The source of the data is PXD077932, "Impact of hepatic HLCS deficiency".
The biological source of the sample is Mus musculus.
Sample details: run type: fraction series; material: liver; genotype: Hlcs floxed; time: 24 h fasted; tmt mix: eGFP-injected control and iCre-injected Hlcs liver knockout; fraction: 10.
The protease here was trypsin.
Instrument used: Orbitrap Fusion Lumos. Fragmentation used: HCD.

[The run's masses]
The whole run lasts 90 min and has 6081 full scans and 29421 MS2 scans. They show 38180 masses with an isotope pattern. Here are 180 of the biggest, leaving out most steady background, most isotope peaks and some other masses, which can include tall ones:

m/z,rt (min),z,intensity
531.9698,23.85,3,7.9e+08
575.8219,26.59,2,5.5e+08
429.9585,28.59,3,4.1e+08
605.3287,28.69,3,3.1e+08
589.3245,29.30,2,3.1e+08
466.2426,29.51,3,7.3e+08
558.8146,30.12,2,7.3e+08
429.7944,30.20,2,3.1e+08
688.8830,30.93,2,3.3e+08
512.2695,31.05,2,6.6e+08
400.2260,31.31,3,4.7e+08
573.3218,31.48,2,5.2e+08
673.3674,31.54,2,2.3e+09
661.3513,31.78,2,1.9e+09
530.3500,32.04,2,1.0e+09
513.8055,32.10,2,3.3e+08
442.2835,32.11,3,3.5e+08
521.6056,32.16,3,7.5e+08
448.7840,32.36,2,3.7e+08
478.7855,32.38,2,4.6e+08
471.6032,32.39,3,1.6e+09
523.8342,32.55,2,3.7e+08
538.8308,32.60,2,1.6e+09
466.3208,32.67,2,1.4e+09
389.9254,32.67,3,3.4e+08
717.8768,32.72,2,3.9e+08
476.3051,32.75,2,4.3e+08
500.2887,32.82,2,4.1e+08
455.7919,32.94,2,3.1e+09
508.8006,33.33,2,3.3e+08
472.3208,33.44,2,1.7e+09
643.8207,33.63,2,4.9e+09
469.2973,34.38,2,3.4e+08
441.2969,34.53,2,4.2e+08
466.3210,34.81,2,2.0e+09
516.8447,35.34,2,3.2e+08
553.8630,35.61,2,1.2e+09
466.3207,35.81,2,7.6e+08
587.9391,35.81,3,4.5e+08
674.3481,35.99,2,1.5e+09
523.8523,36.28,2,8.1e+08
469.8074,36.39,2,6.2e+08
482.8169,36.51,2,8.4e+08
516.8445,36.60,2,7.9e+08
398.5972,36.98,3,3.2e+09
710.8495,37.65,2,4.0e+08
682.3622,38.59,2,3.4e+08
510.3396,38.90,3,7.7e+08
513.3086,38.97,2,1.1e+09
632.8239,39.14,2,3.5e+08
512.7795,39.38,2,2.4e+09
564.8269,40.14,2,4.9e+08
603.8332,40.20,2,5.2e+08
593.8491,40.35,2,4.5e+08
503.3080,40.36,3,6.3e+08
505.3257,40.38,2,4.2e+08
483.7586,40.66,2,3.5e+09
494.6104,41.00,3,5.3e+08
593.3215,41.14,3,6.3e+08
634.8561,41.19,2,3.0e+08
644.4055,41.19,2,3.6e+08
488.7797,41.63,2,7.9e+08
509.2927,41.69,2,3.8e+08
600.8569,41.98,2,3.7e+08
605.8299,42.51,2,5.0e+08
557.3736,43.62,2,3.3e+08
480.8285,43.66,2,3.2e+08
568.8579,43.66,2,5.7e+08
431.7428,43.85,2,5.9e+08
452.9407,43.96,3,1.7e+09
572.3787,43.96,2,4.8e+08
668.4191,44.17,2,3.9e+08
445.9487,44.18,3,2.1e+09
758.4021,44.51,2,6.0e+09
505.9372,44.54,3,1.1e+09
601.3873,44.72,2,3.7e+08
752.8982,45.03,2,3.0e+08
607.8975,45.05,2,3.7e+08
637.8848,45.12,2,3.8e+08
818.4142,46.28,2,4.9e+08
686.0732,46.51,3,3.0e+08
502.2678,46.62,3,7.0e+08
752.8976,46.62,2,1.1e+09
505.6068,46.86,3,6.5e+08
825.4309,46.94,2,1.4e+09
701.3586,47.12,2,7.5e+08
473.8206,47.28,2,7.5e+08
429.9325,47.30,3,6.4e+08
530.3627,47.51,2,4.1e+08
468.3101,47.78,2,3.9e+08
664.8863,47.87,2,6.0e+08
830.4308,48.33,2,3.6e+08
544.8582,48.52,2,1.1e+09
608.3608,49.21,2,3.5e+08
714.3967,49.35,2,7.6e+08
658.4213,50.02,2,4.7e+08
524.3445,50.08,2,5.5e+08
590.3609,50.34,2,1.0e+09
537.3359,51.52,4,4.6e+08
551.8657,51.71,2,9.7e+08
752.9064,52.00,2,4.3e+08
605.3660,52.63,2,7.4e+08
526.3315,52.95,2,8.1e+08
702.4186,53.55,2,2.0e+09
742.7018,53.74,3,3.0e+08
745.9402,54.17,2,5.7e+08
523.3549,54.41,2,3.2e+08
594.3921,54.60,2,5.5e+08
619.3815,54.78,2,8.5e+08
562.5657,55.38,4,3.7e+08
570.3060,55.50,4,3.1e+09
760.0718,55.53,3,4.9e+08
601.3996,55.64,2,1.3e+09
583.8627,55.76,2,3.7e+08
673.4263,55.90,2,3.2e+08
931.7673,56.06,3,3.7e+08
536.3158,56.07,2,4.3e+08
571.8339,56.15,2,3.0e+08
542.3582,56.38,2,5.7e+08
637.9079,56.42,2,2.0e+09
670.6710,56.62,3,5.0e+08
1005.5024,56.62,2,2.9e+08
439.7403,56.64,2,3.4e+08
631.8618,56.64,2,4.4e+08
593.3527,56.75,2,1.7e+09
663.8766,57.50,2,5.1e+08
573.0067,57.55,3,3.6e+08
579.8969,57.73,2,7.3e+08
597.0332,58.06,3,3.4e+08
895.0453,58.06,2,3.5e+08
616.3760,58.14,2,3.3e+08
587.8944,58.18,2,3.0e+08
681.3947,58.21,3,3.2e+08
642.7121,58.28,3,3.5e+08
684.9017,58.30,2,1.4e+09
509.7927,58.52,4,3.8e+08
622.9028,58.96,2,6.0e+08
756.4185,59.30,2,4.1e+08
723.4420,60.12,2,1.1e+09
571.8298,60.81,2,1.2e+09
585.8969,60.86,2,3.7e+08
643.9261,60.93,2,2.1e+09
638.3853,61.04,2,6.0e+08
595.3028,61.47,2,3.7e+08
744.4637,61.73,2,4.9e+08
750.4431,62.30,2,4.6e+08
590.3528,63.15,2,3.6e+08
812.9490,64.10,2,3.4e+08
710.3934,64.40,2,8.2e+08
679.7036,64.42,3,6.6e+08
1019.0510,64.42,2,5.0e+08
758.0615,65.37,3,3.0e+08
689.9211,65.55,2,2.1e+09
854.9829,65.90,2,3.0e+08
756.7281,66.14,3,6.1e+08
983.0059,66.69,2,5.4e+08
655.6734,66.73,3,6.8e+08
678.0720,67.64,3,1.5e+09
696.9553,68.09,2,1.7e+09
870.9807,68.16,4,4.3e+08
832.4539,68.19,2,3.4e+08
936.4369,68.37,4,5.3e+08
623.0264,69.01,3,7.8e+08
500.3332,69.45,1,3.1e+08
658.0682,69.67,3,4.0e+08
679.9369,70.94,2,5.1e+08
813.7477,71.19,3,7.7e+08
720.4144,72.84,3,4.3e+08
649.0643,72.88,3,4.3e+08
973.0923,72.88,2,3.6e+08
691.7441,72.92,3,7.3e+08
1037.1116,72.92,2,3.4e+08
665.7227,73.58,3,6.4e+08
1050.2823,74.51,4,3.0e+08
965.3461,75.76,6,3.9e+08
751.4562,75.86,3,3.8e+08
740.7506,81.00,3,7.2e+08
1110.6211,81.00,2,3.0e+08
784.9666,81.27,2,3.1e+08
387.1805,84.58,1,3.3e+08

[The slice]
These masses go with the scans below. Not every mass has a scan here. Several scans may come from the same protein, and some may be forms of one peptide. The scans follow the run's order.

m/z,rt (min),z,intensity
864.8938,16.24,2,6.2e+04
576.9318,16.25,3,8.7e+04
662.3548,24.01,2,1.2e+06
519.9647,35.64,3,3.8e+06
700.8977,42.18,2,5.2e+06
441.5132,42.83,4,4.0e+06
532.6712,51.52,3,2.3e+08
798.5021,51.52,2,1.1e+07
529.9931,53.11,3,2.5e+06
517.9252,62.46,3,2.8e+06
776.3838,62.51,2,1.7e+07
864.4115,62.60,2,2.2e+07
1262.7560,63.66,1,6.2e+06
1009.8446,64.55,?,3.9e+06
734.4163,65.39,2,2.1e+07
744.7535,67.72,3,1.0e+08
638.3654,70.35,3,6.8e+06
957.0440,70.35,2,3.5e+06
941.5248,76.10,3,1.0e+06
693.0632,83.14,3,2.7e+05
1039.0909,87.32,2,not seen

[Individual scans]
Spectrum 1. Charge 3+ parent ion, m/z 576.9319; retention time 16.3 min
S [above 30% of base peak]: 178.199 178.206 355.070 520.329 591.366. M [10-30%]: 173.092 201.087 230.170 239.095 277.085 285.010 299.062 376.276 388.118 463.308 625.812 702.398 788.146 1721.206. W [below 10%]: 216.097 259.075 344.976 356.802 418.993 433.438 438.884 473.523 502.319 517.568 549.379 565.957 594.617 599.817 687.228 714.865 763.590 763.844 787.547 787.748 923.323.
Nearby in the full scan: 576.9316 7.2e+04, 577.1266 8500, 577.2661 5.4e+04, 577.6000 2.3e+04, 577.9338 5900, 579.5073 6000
Leading candidate: AESEEM(+15.99)ETSQAGSK(+229.16), 0.90
Annotated peaks: 173.092 [a2], 201.087 [b2], 216.097 [internal AGS], 230.170 [whole tag], 376.276 [y1], 463.308 [y2], 502.319 [y3-H2O], 520.329 [y3], 591.366 [y4], 702.398 [y5-NH3], 923.323 [b8]

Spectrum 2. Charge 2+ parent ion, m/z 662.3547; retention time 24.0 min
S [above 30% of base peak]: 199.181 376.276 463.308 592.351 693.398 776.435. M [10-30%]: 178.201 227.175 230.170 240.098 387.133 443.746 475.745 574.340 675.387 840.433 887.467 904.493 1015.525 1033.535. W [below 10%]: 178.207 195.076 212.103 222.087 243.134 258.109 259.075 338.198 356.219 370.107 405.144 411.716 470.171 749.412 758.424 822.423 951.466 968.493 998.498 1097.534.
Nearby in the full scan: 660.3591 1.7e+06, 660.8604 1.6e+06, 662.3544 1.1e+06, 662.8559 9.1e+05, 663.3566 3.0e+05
Leading candidate: LIEQM(+15.99)TESK(+229.16), 0.99
Annotated peaks: 199.181 [a2], 227.175 [b2], 230.170 [whole tag], 240.098 [internal EQ-H2O], 243.134 [internal IE], 258.109 [internal EQ], 338.198 [y4-H2O^2+], 356.219 [b3], 376.276 [y1], 387.133 [internal EQM(+15.99)-H2O], 405.144 [internal EQM(+15.99)], 411.716 [y5-H2O^2+], 463.308 [y2], 475.745 [y6-H2O^2+], 574.340 [y3-H2O], 592.351 [y3], 675.387 [y4-H2O], 693.398 [y4], 776.435 [y5-CH4SO], 822.423 [y5-H2O], 840.433 [y5], 904.493 [y6-CH4SO], 951.466 [y6-NH3], 968.493 [y6], 1033.535 [y7-CH4SO], 1097.534 [y7]

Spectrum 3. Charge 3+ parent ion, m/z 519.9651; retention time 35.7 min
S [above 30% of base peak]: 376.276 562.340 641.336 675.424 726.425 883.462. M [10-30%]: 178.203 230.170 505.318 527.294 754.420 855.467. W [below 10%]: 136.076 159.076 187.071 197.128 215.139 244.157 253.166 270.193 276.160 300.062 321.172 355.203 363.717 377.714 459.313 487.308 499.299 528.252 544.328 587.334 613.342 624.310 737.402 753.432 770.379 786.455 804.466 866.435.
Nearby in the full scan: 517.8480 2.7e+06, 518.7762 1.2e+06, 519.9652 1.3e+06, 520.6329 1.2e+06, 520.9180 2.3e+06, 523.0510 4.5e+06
Leading candidate: LRQENIELGEK(+229.16), 0.99
Annotated peaks: 159.076 [internal GE-CO], 187.071 [internal GE], 230.170 [whole tag], 244.157 [y2-H2O^2+], 253.166 [y2^2+], 270.193 [b2], 321.172 [b5^2+], 376.276 [y1], 377.714 [b6^2+], 487.308 [y2-H2O], 499.299 [a4], 505.318 [y2], 527.294 [b4], 528.252 [internal RQEN], 544.328 [y3-H2O], 562.340 [y3], 613.342 [a5], 624.310 [b5-NH3], 641.336 [b5], 675.424 [y4], 726.425 [a6], 754.420 [b6], 786.455 [y5-H2O], 804.466 [y5], 855.467 [a7], 866.435 [b7-NH3], 883.462 [b7]

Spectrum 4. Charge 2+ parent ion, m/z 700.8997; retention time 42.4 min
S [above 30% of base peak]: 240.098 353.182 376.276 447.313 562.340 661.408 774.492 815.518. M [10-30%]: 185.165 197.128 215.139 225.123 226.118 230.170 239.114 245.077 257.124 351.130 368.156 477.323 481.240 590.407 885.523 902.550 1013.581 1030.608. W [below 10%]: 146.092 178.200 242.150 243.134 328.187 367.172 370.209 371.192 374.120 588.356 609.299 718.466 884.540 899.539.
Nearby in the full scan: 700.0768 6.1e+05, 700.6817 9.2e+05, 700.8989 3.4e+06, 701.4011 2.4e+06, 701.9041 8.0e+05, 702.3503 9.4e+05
Leading candidate: ELQQQLVDAK(+229.16), 0.99
Annotated peaks: 215.139 [a2], 225.123 [b2-H2O], 230.170 [whole tag], 242.150 [internal LQ], 243.134 [b2], 257.124 [internal QQ], 328.187 [internal LVD], 353.182 [b3-H2O], 370.209 [internal LQQ], 371.192 [b3], 376.276 [y1], 447.313 [y2], 481.240 [b4-H2O], 562.340 [y3], 609.299 [b5-H2O], 661.408 [y4], 774.492 [y5], 884.540 [y6-H2O], 885.523 [y6-NH3], 902.550 [y6], 1013.581 [y7-NH3], 1030.608 [y7]

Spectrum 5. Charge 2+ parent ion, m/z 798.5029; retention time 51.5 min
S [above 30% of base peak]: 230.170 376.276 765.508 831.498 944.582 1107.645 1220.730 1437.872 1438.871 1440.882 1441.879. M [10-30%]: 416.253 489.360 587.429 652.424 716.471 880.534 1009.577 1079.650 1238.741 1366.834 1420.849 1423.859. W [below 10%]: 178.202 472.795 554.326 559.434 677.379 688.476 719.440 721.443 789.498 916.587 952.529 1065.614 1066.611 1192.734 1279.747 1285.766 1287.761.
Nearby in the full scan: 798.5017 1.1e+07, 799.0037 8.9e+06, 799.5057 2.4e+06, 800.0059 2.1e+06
Leading candidate: (+229.16)-K(+229.16)EDLYLK(+229.16), 0.99
Annotated peaks: 230.170 [whole tag], 376.276 [y1], 472.795 [b4^2+], 489.360 [y2], 554.326 [b5^2+], 559.434 [a1], 587.429 [b1], 652.424 [y3], 688.476 [a2], 716.471 [b2], 765.508 [y4], 789.498 [precursor-H2O^2+], 831.498 [b3], 880.534 [y5], 916.587 [a4], 944.582 [b4], 1009.577 [y6], 1079.650 [a5], 1107.645 [b5], 1192.734 [a6], 1220.730 [b6]

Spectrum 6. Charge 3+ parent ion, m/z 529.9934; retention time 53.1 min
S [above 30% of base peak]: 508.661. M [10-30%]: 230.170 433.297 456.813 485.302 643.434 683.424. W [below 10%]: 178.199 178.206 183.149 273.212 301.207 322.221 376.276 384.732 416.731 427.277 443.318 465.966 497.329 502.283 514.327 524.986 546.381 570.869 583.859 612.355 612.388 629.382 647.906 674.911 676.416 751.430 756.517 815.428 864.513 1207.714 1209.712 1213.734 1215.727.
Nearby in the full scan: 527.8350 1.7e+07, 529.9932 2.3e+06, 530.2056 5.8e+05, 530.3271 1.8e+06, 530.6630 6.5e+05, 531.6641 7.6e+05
Leading candidate: (+229.16)-AM(+15.99)LDRIPLGK(+229.16), 0.99
Annotated peaks: 230.170 [whole tag], 273.212 [a1], 301.207 [b1], 322.221 [y4^2+], 376.276 [y1], 416.731 [b5^2+], 433.297 [y2], 456.813 [y6^2+], 497.329 [b3-CH4SO], 508.661 [precursor-CH4SO^3+], 514.327 [y7^2+], 546.381 [y3], 570.869 [y8^2+], 612.355 [b4-CH4SO], 643.434 [y4], 756.517 [y5], 815.428 [b5-NH3]

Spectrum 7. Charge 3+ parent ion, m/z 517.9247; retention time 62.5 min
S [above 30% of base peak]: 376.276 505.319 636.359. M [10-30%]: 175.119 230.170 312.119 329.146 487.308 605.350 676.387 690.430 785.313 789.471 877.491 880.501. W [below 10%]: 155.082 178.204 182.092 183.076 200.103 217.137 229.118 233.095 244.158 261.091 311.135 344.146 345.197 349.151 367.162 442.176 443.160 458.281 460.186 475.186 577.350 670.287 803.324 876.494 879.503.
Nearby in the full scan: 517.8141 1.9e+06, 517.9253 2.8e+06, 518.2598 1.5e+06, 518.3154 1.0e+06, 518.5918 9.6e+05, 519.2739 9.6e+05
Leading candidate: QAEMLDDLMEK(+229.16), 0.99
Annotated peaks: 182.092 [b2-H2O], 183.076 [b2-NH3], 200.103 [b2], 229.118 [internal LD], 230.170 [whole tag], 233.095 [internal EM-CO], 244.158 [y2-H2O^2+], 261.091 [internal EM], 311.135 [b3-H2O], 312.119 [b3-NH3], 329.146 [b3], 344.146 [internal LDD], 376.276 [y1], 442.176 [b4-H2O], 443.160 [b4-NH3], 460.186 [b4], 475.186 [internal MLDD], 487.308 [y2-H2O], 505.319 [y2], 636.359 [y3], 670.287 [b6-H2O], 785.313 [b7-H2O], 803.324 [b7]

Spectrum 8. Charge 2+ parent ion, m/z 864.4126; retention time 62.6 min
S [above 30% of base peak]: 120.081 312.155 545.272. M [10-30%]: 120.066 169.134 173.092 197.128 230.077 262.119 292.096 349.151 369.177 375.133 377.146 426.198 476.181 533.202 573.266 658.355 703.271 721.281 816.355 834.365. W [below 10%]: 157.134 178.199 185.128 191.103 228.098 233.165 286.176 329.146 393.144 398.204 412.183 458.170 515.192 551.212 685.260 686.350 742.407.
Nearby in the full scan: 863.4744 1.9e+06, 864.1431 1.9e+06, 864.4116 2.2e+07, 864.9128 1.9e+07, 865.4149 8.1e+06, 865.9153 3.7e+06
Leading candidate: SGM(+15.99)TTGSTLPVDGGFLAT, 0.90
Annotated peaks: 120.066 [y1], 120.081 [Imm-F], 173.092 [y2-H2O], 191.103 [y2], 228.098 [b3-CH4SO], 230.077 [internal DGG], 262.119 [internal GGF], 286.176 [y3-H2O], 292.096 [b3], 312.155 [internal PVD], 329.146 [b4-CH4SO], 369.177 [internal PVDG], 375.133 [b4-H2O], 377.146 [internal DGGF], 393.144 [b4], 426.198 [internal PVDGG], 476.181 [b5-H2O], 533.202 [b6-H2O], 551.212 [b6], 573.266 [internal PVDGGF], 721.281 [b8-H2O], 834.365 [b9-H2O]

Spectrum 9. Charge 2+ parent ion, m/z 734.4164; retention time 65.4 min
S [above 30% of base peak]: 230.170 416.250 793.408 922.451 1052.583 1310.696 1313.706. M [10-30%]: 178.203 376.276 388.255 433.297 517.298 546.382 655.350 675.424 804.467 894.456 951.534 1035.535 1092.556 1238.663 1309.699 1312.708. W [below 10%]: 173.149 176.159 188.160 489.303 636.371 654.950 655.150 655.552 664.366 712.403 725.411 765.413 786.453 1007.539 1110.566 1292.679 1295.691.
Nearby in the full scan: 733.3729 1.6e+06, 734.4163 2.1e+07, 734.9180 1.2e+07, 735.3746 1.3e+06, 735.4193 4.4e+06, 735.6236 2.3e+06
Leading candidate: (+229.16)-WTFEELGK(+229.16), 0.99
Annotated peaks: 230.170 [whole tag], 376.276 [y1], 388.255 [a1], 416.250 [b1], 433.297 [y2], 489.303 [a2], 517.298 [b2], 546.382 [y3], 636.371 [a3], 664.366 [b3], 675.424 [y4], 725.411 [precursor-H2O^2+], 765.413 [a4], 786.453 [y5-H2O], 793.408 [b4], 804.467 [y5], 894.456 [a5], 922.451 [b5], 951.534 [y6], 1007.539 [a6], 1035.535 [b6], 1052.583 [y7], 1092.556 [b7]

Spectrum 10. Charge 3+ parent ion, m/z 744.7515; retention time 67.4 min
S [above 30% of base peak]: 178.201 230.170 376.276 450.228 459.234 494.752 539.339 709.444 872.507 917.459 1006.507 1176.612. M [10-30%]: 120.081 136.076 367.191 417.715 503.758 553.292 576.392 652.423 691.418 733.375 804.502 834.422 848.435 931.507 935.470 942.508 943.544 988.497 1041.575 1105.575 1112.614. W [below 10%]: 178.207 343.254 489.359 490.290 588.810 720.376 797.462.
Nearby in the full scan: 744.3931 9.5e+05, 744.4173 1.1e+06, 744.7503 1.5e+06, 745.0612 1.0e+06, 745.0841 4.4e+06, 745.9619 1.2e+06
Leading candidate: (+229.16)-LM(+15.99)NETTAVALAYGIYK(+229.16), 0.99
Annotated peaks: 136.076 [Imm-Y], 230.170 [whole tag], 343.254 [b1], 376.276 [y1], 490.290 [b2], 539.339 [y2], 652.423 [y3], 709.444 [y4], 733.375 [b4], 834.422 [b5], 872.507 [y5], 917.459 [b6-H2O], 935.470 [b6], 942.508 [b7-CH4SO], 943.544 [y6], 988.497 [b7-H2O], 1006.507 [b7], 1041.575 [b8-CH4SO], 1105.575 [b8], 1112.614 [b9-CH4SO], 1176.612 [b9]

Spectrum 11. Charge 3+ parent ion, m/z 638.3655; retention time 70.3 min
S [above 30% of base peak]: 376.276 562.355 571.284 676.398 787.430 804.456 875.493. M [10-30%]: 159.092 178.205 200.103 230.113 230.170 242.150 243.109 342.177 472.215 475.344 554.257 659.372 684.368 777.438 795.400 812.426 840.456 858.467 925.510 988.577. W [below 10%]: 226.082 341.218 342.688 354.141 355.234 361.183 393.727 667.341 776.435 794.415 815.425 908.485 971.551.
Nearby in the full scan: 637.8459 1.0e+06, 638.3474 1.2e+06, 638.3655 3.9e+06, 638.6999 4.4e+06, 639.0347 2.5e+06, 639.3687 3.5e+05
Leading candidate: TQNQVLQLIAQNWK(+229.16), 0.99
Annotated peaks: 159.092 [Imm-W], 200.103 [internal AQ], 230.113 [b2], 230.170 [whole tag], 242.150 [internal LQ], 243.109 [internal QN], 341.218 [internal QVL], 342.177 [internal NQV], 355.234 [internal LQL], 376.276 [y1], 472.215 [b4], 554.257 [b5-NH3], 562.355 [y2], 571.284 [b5], 659.372 [y3-NH3], 667.341 [b6-NH3], 676.398 [y3], 684.368 [b6], 787.430 [y4-NH3], 794.415 [b7-H2O], 795.400 [b7-NH3], 804.456 [y4], 812.426 [b7], 858.467 [y5-NH3], 875.493 [y5], 908.485 [b8-NH3], 925.510 [b8], 971.551 [y6-NH3], 988.577 [y6]

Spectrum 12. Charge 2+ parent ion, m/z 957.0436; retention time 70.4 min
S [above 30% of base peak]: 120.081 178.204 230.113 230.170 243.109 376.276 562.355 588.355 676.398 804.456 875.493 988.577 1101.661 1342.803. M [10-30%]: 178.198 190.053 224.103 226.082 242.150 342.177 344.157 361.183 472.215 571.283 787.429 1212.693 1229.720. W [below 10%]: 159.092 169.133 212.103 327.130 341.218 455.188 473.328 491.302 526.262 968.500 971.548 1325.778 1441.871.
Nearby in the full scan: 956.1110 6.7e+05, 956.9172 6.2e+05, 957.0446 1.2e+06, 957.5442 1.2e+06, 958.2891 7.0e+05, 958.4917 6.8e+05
Same neutral mass as scan 11, in a different charge state and at about the same time. Recurring here: that scan's b4, b5, y1, y2, y3, y4, y5 and y6.
Leading candidate: TQNQVLQLIAQNWK(+229.16), 0.99
Annotated peaks: 159.092 [Imm-W], 212.103 [b2-H2O], 230.113 [b2], 230.170 [whole tag], 242.150 [internal LQ], 243.109 [internal QN], 327.130 [b3-NH3], 341.218 [internal QVL], 342.177 [internal NQV], 344.157 [b3], 376.276 [y1], 455.188 [b4-NH3], 472.215 [b4], 562.355 [y2], 571.283 [b5], 676.398 [y3], 787.429 [y4-NH3], 804.456 [y4], 875.493 [y5], 971.548 [y6-NH3], 988.577 [y6], 1101.661 [y7], 1212.693 [y8-NH3], 1229.720 [y8], 1325.778 [y9-NH3], 1342.803 [y9], 1441.871 [y10]

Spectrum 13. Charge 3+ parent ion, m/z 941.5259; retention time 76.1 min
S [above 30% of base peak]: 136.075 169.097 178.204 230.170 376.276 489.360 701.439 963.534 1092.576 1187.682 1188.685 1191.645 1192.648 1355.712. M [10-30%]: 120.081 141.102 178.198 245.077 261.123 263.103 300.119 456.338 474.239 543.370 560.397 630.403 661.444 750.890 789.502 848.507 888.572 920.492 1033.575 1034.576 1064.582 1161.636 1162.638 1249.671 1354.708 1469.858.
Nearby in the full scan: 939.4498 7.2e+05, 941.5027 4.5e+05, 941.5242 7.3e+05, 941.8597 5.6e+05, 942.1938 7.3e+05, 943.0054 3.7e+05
Leading candidate: (+229.16)-LLSSAFDEVYPALPSDVQTAIK(+229.16), 0.99
Annotated peaks: 120.081 [Imm-F], 136.075 [Imm-Y], 141.102 [internal PA-CO], 169.097 [internal PA], 230.170 [whole tag], 245.077 [internal DE], 261.123 [internal YP], 263.103 [internal FD], 300.119 [internal PSD], 376.276 [y1], 456.338 [b2], 489.360 [y2], 543.370 [b3], 560.397 [y3], 630.403 [b4], 661.444 [y4], 701.439 [b5], 789.502 [y5], 848.507 [b6], 888.572 [y6], 963.534 [b7], 1064.582 [a8], 1092.576 [b8], 1187.682 [y9], 1188.685 [y9 13C], 1191.645 [b9], 1192.648 [b9 13C], 1354.708 [b10], 1355.712 [b10 13C]

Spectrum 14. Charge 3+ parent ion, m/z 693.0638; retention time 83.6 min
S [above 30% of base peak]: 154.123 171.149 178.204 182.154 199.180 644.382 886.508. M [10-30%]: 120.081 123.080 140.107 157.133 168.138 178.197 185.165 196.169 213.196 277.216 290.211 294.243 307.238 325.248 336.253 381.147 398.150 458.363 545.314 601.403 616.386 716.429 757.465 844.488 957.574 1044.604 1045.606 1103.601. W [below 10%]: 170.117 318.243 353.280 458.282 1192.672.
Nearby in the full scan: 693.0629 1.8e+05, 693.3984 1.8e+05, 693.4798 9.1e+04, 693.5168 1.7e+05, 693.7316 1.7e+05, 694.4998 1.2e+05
Leading candidate: (+229.16)-LDSVIEFSIQDSLLIR, 0.99
Annotated peaks: 120.081 [Imm-F], 458.282 [b2], 545.314 [b3], 601.403 [y5], 616.386 [a4], 644.382 [b4], 716.429 [y6], 757.465 [b5], 844.488 [y7], 886.508 [b6], 957.574 [y8], 1044.604 [y9]

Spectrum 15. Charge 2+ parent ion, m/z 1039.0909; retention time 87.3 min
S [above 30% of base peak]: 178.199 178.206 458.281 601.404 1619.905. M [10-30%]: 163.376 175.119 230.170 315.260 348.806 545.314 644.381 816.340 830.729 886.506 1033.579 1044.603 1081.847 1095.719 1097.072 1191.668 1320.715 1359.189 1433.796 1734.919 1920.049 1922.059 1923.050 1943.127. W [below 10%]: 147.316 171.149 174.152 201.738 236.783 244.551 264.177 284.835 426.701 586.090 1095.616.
The same neutral mass as scan 14, at another charge, but 4 min later. The peaks in common include that scan's b2, b3, b4, b6, y5 and y9.
Leading candidate: (+229.16)-LDSVIEFSIQDSLLIR, 0.99
Annotated peaks: 175.119 [y1], 230.170 [whole tag], 315.260 [a1], 458.281 [b2], 545.314 [b3], 601.404 [y5], 644.381 [b4], 886.506 [b6], 1033.579 [b7], 1044.603 [y9], 1191.668 [y10], 1320.715 [y11], 1433.796 [y12], 1619.905 [y14], 1734.919 [y15]

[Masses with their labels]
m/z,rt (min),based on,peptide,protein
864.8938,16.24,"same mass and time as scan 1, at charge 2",AESEEM(+15.99)ETSQAGSK(+229.16),Hspa4
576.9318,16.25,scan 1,AESEEM(+15.99)ETSQAGSK(+229.16),Hspa4
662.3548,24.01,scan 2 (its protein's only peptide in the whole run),LIEQM(+15.99)TESK(+229.16),Rint1 (rests on one peptide)
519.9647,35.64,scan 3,LRQENIELGEK(+229.16),Txlng
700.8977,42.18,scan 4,ELQQQLVDAK(+229.16),Txlng
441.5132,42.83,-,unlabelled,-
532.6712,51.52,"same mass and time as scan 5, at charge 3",(+229.16)-K(+229.16)EDLYLK(+229.16),Eef2
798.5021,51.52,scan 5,(+229.16)-K(+229.16)EDLYLK(+229.16),Eef2
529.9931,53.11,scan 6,(+229.16)-AM(+15.99)LDRIPLGK(+229.16),Dcxr
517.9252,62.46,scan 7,QAEMLDDLMEK(+229.16),Ak2
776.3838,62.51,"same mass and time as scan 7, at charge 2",QAEMLDDLMEK(+229.16),Ak2
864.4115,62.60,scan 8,SGM(+15.99)TTGSTLPVDGGFLAT,Dcxr
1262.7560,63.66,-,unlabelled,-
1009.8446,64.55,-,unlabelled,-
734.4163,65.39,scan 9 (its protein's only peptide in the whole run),(+229.16)-WTFEELGK(+229.16),Acsm5 (rests on one peptide)
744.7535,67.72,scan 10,(+229.16)-LM(+15.99)NETTAVALAYGIYK(+229.16),Hspa4 (or a close relative)
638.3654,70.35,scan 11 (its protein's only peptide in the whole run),TQNQVLQLIAQNWK(+229.16),Clec4f (rests on one peptide)
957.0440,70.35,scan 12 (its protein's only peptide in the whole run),TQNQVLQLIAQNWK(+229.16),Clec4f (rests on one peptide)
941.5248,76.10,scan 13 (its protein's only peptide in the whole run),(+229.16)-LLSSAFDEVYPALPSDVQTAIK(+229.16),Ipo5 (rests on one peptide)
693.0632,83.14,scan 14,(+229.16)-LDSVIEFSIQDSLLIR,Ak2
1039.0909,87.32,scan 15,(+229.16)-LDSVIEFSIQDSLLIR,Ak2

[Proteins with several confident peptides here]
- Scans 1 and 10: 2 peptides of Heat shock 70 kDa protein 4 (Hspa4, Q61316). These scans cover residues 170-185 and 546-559 of its 841 residues. 1 of the peptides could also come from a close relative.
- Scans 3 and 4: 2 peptides of Gamma-taxilin (Txlng, Q8BHN1). These scans cover residues 265-275 and 298-307 of its 524 residues.
- Scans 6 and 8: 2 peptides of L-xylulose reductase (Dcxr, Q91X52). These scans cover residues 199-208 and 227-244 of its 244 residues.
- Scans 7, 14 and 15: 2 peptides of Adenylate kinase 2, mitochondrial (Ak2, Q9WTP6). These scans cover residues 107-117 and 122-137 of its 239 residues.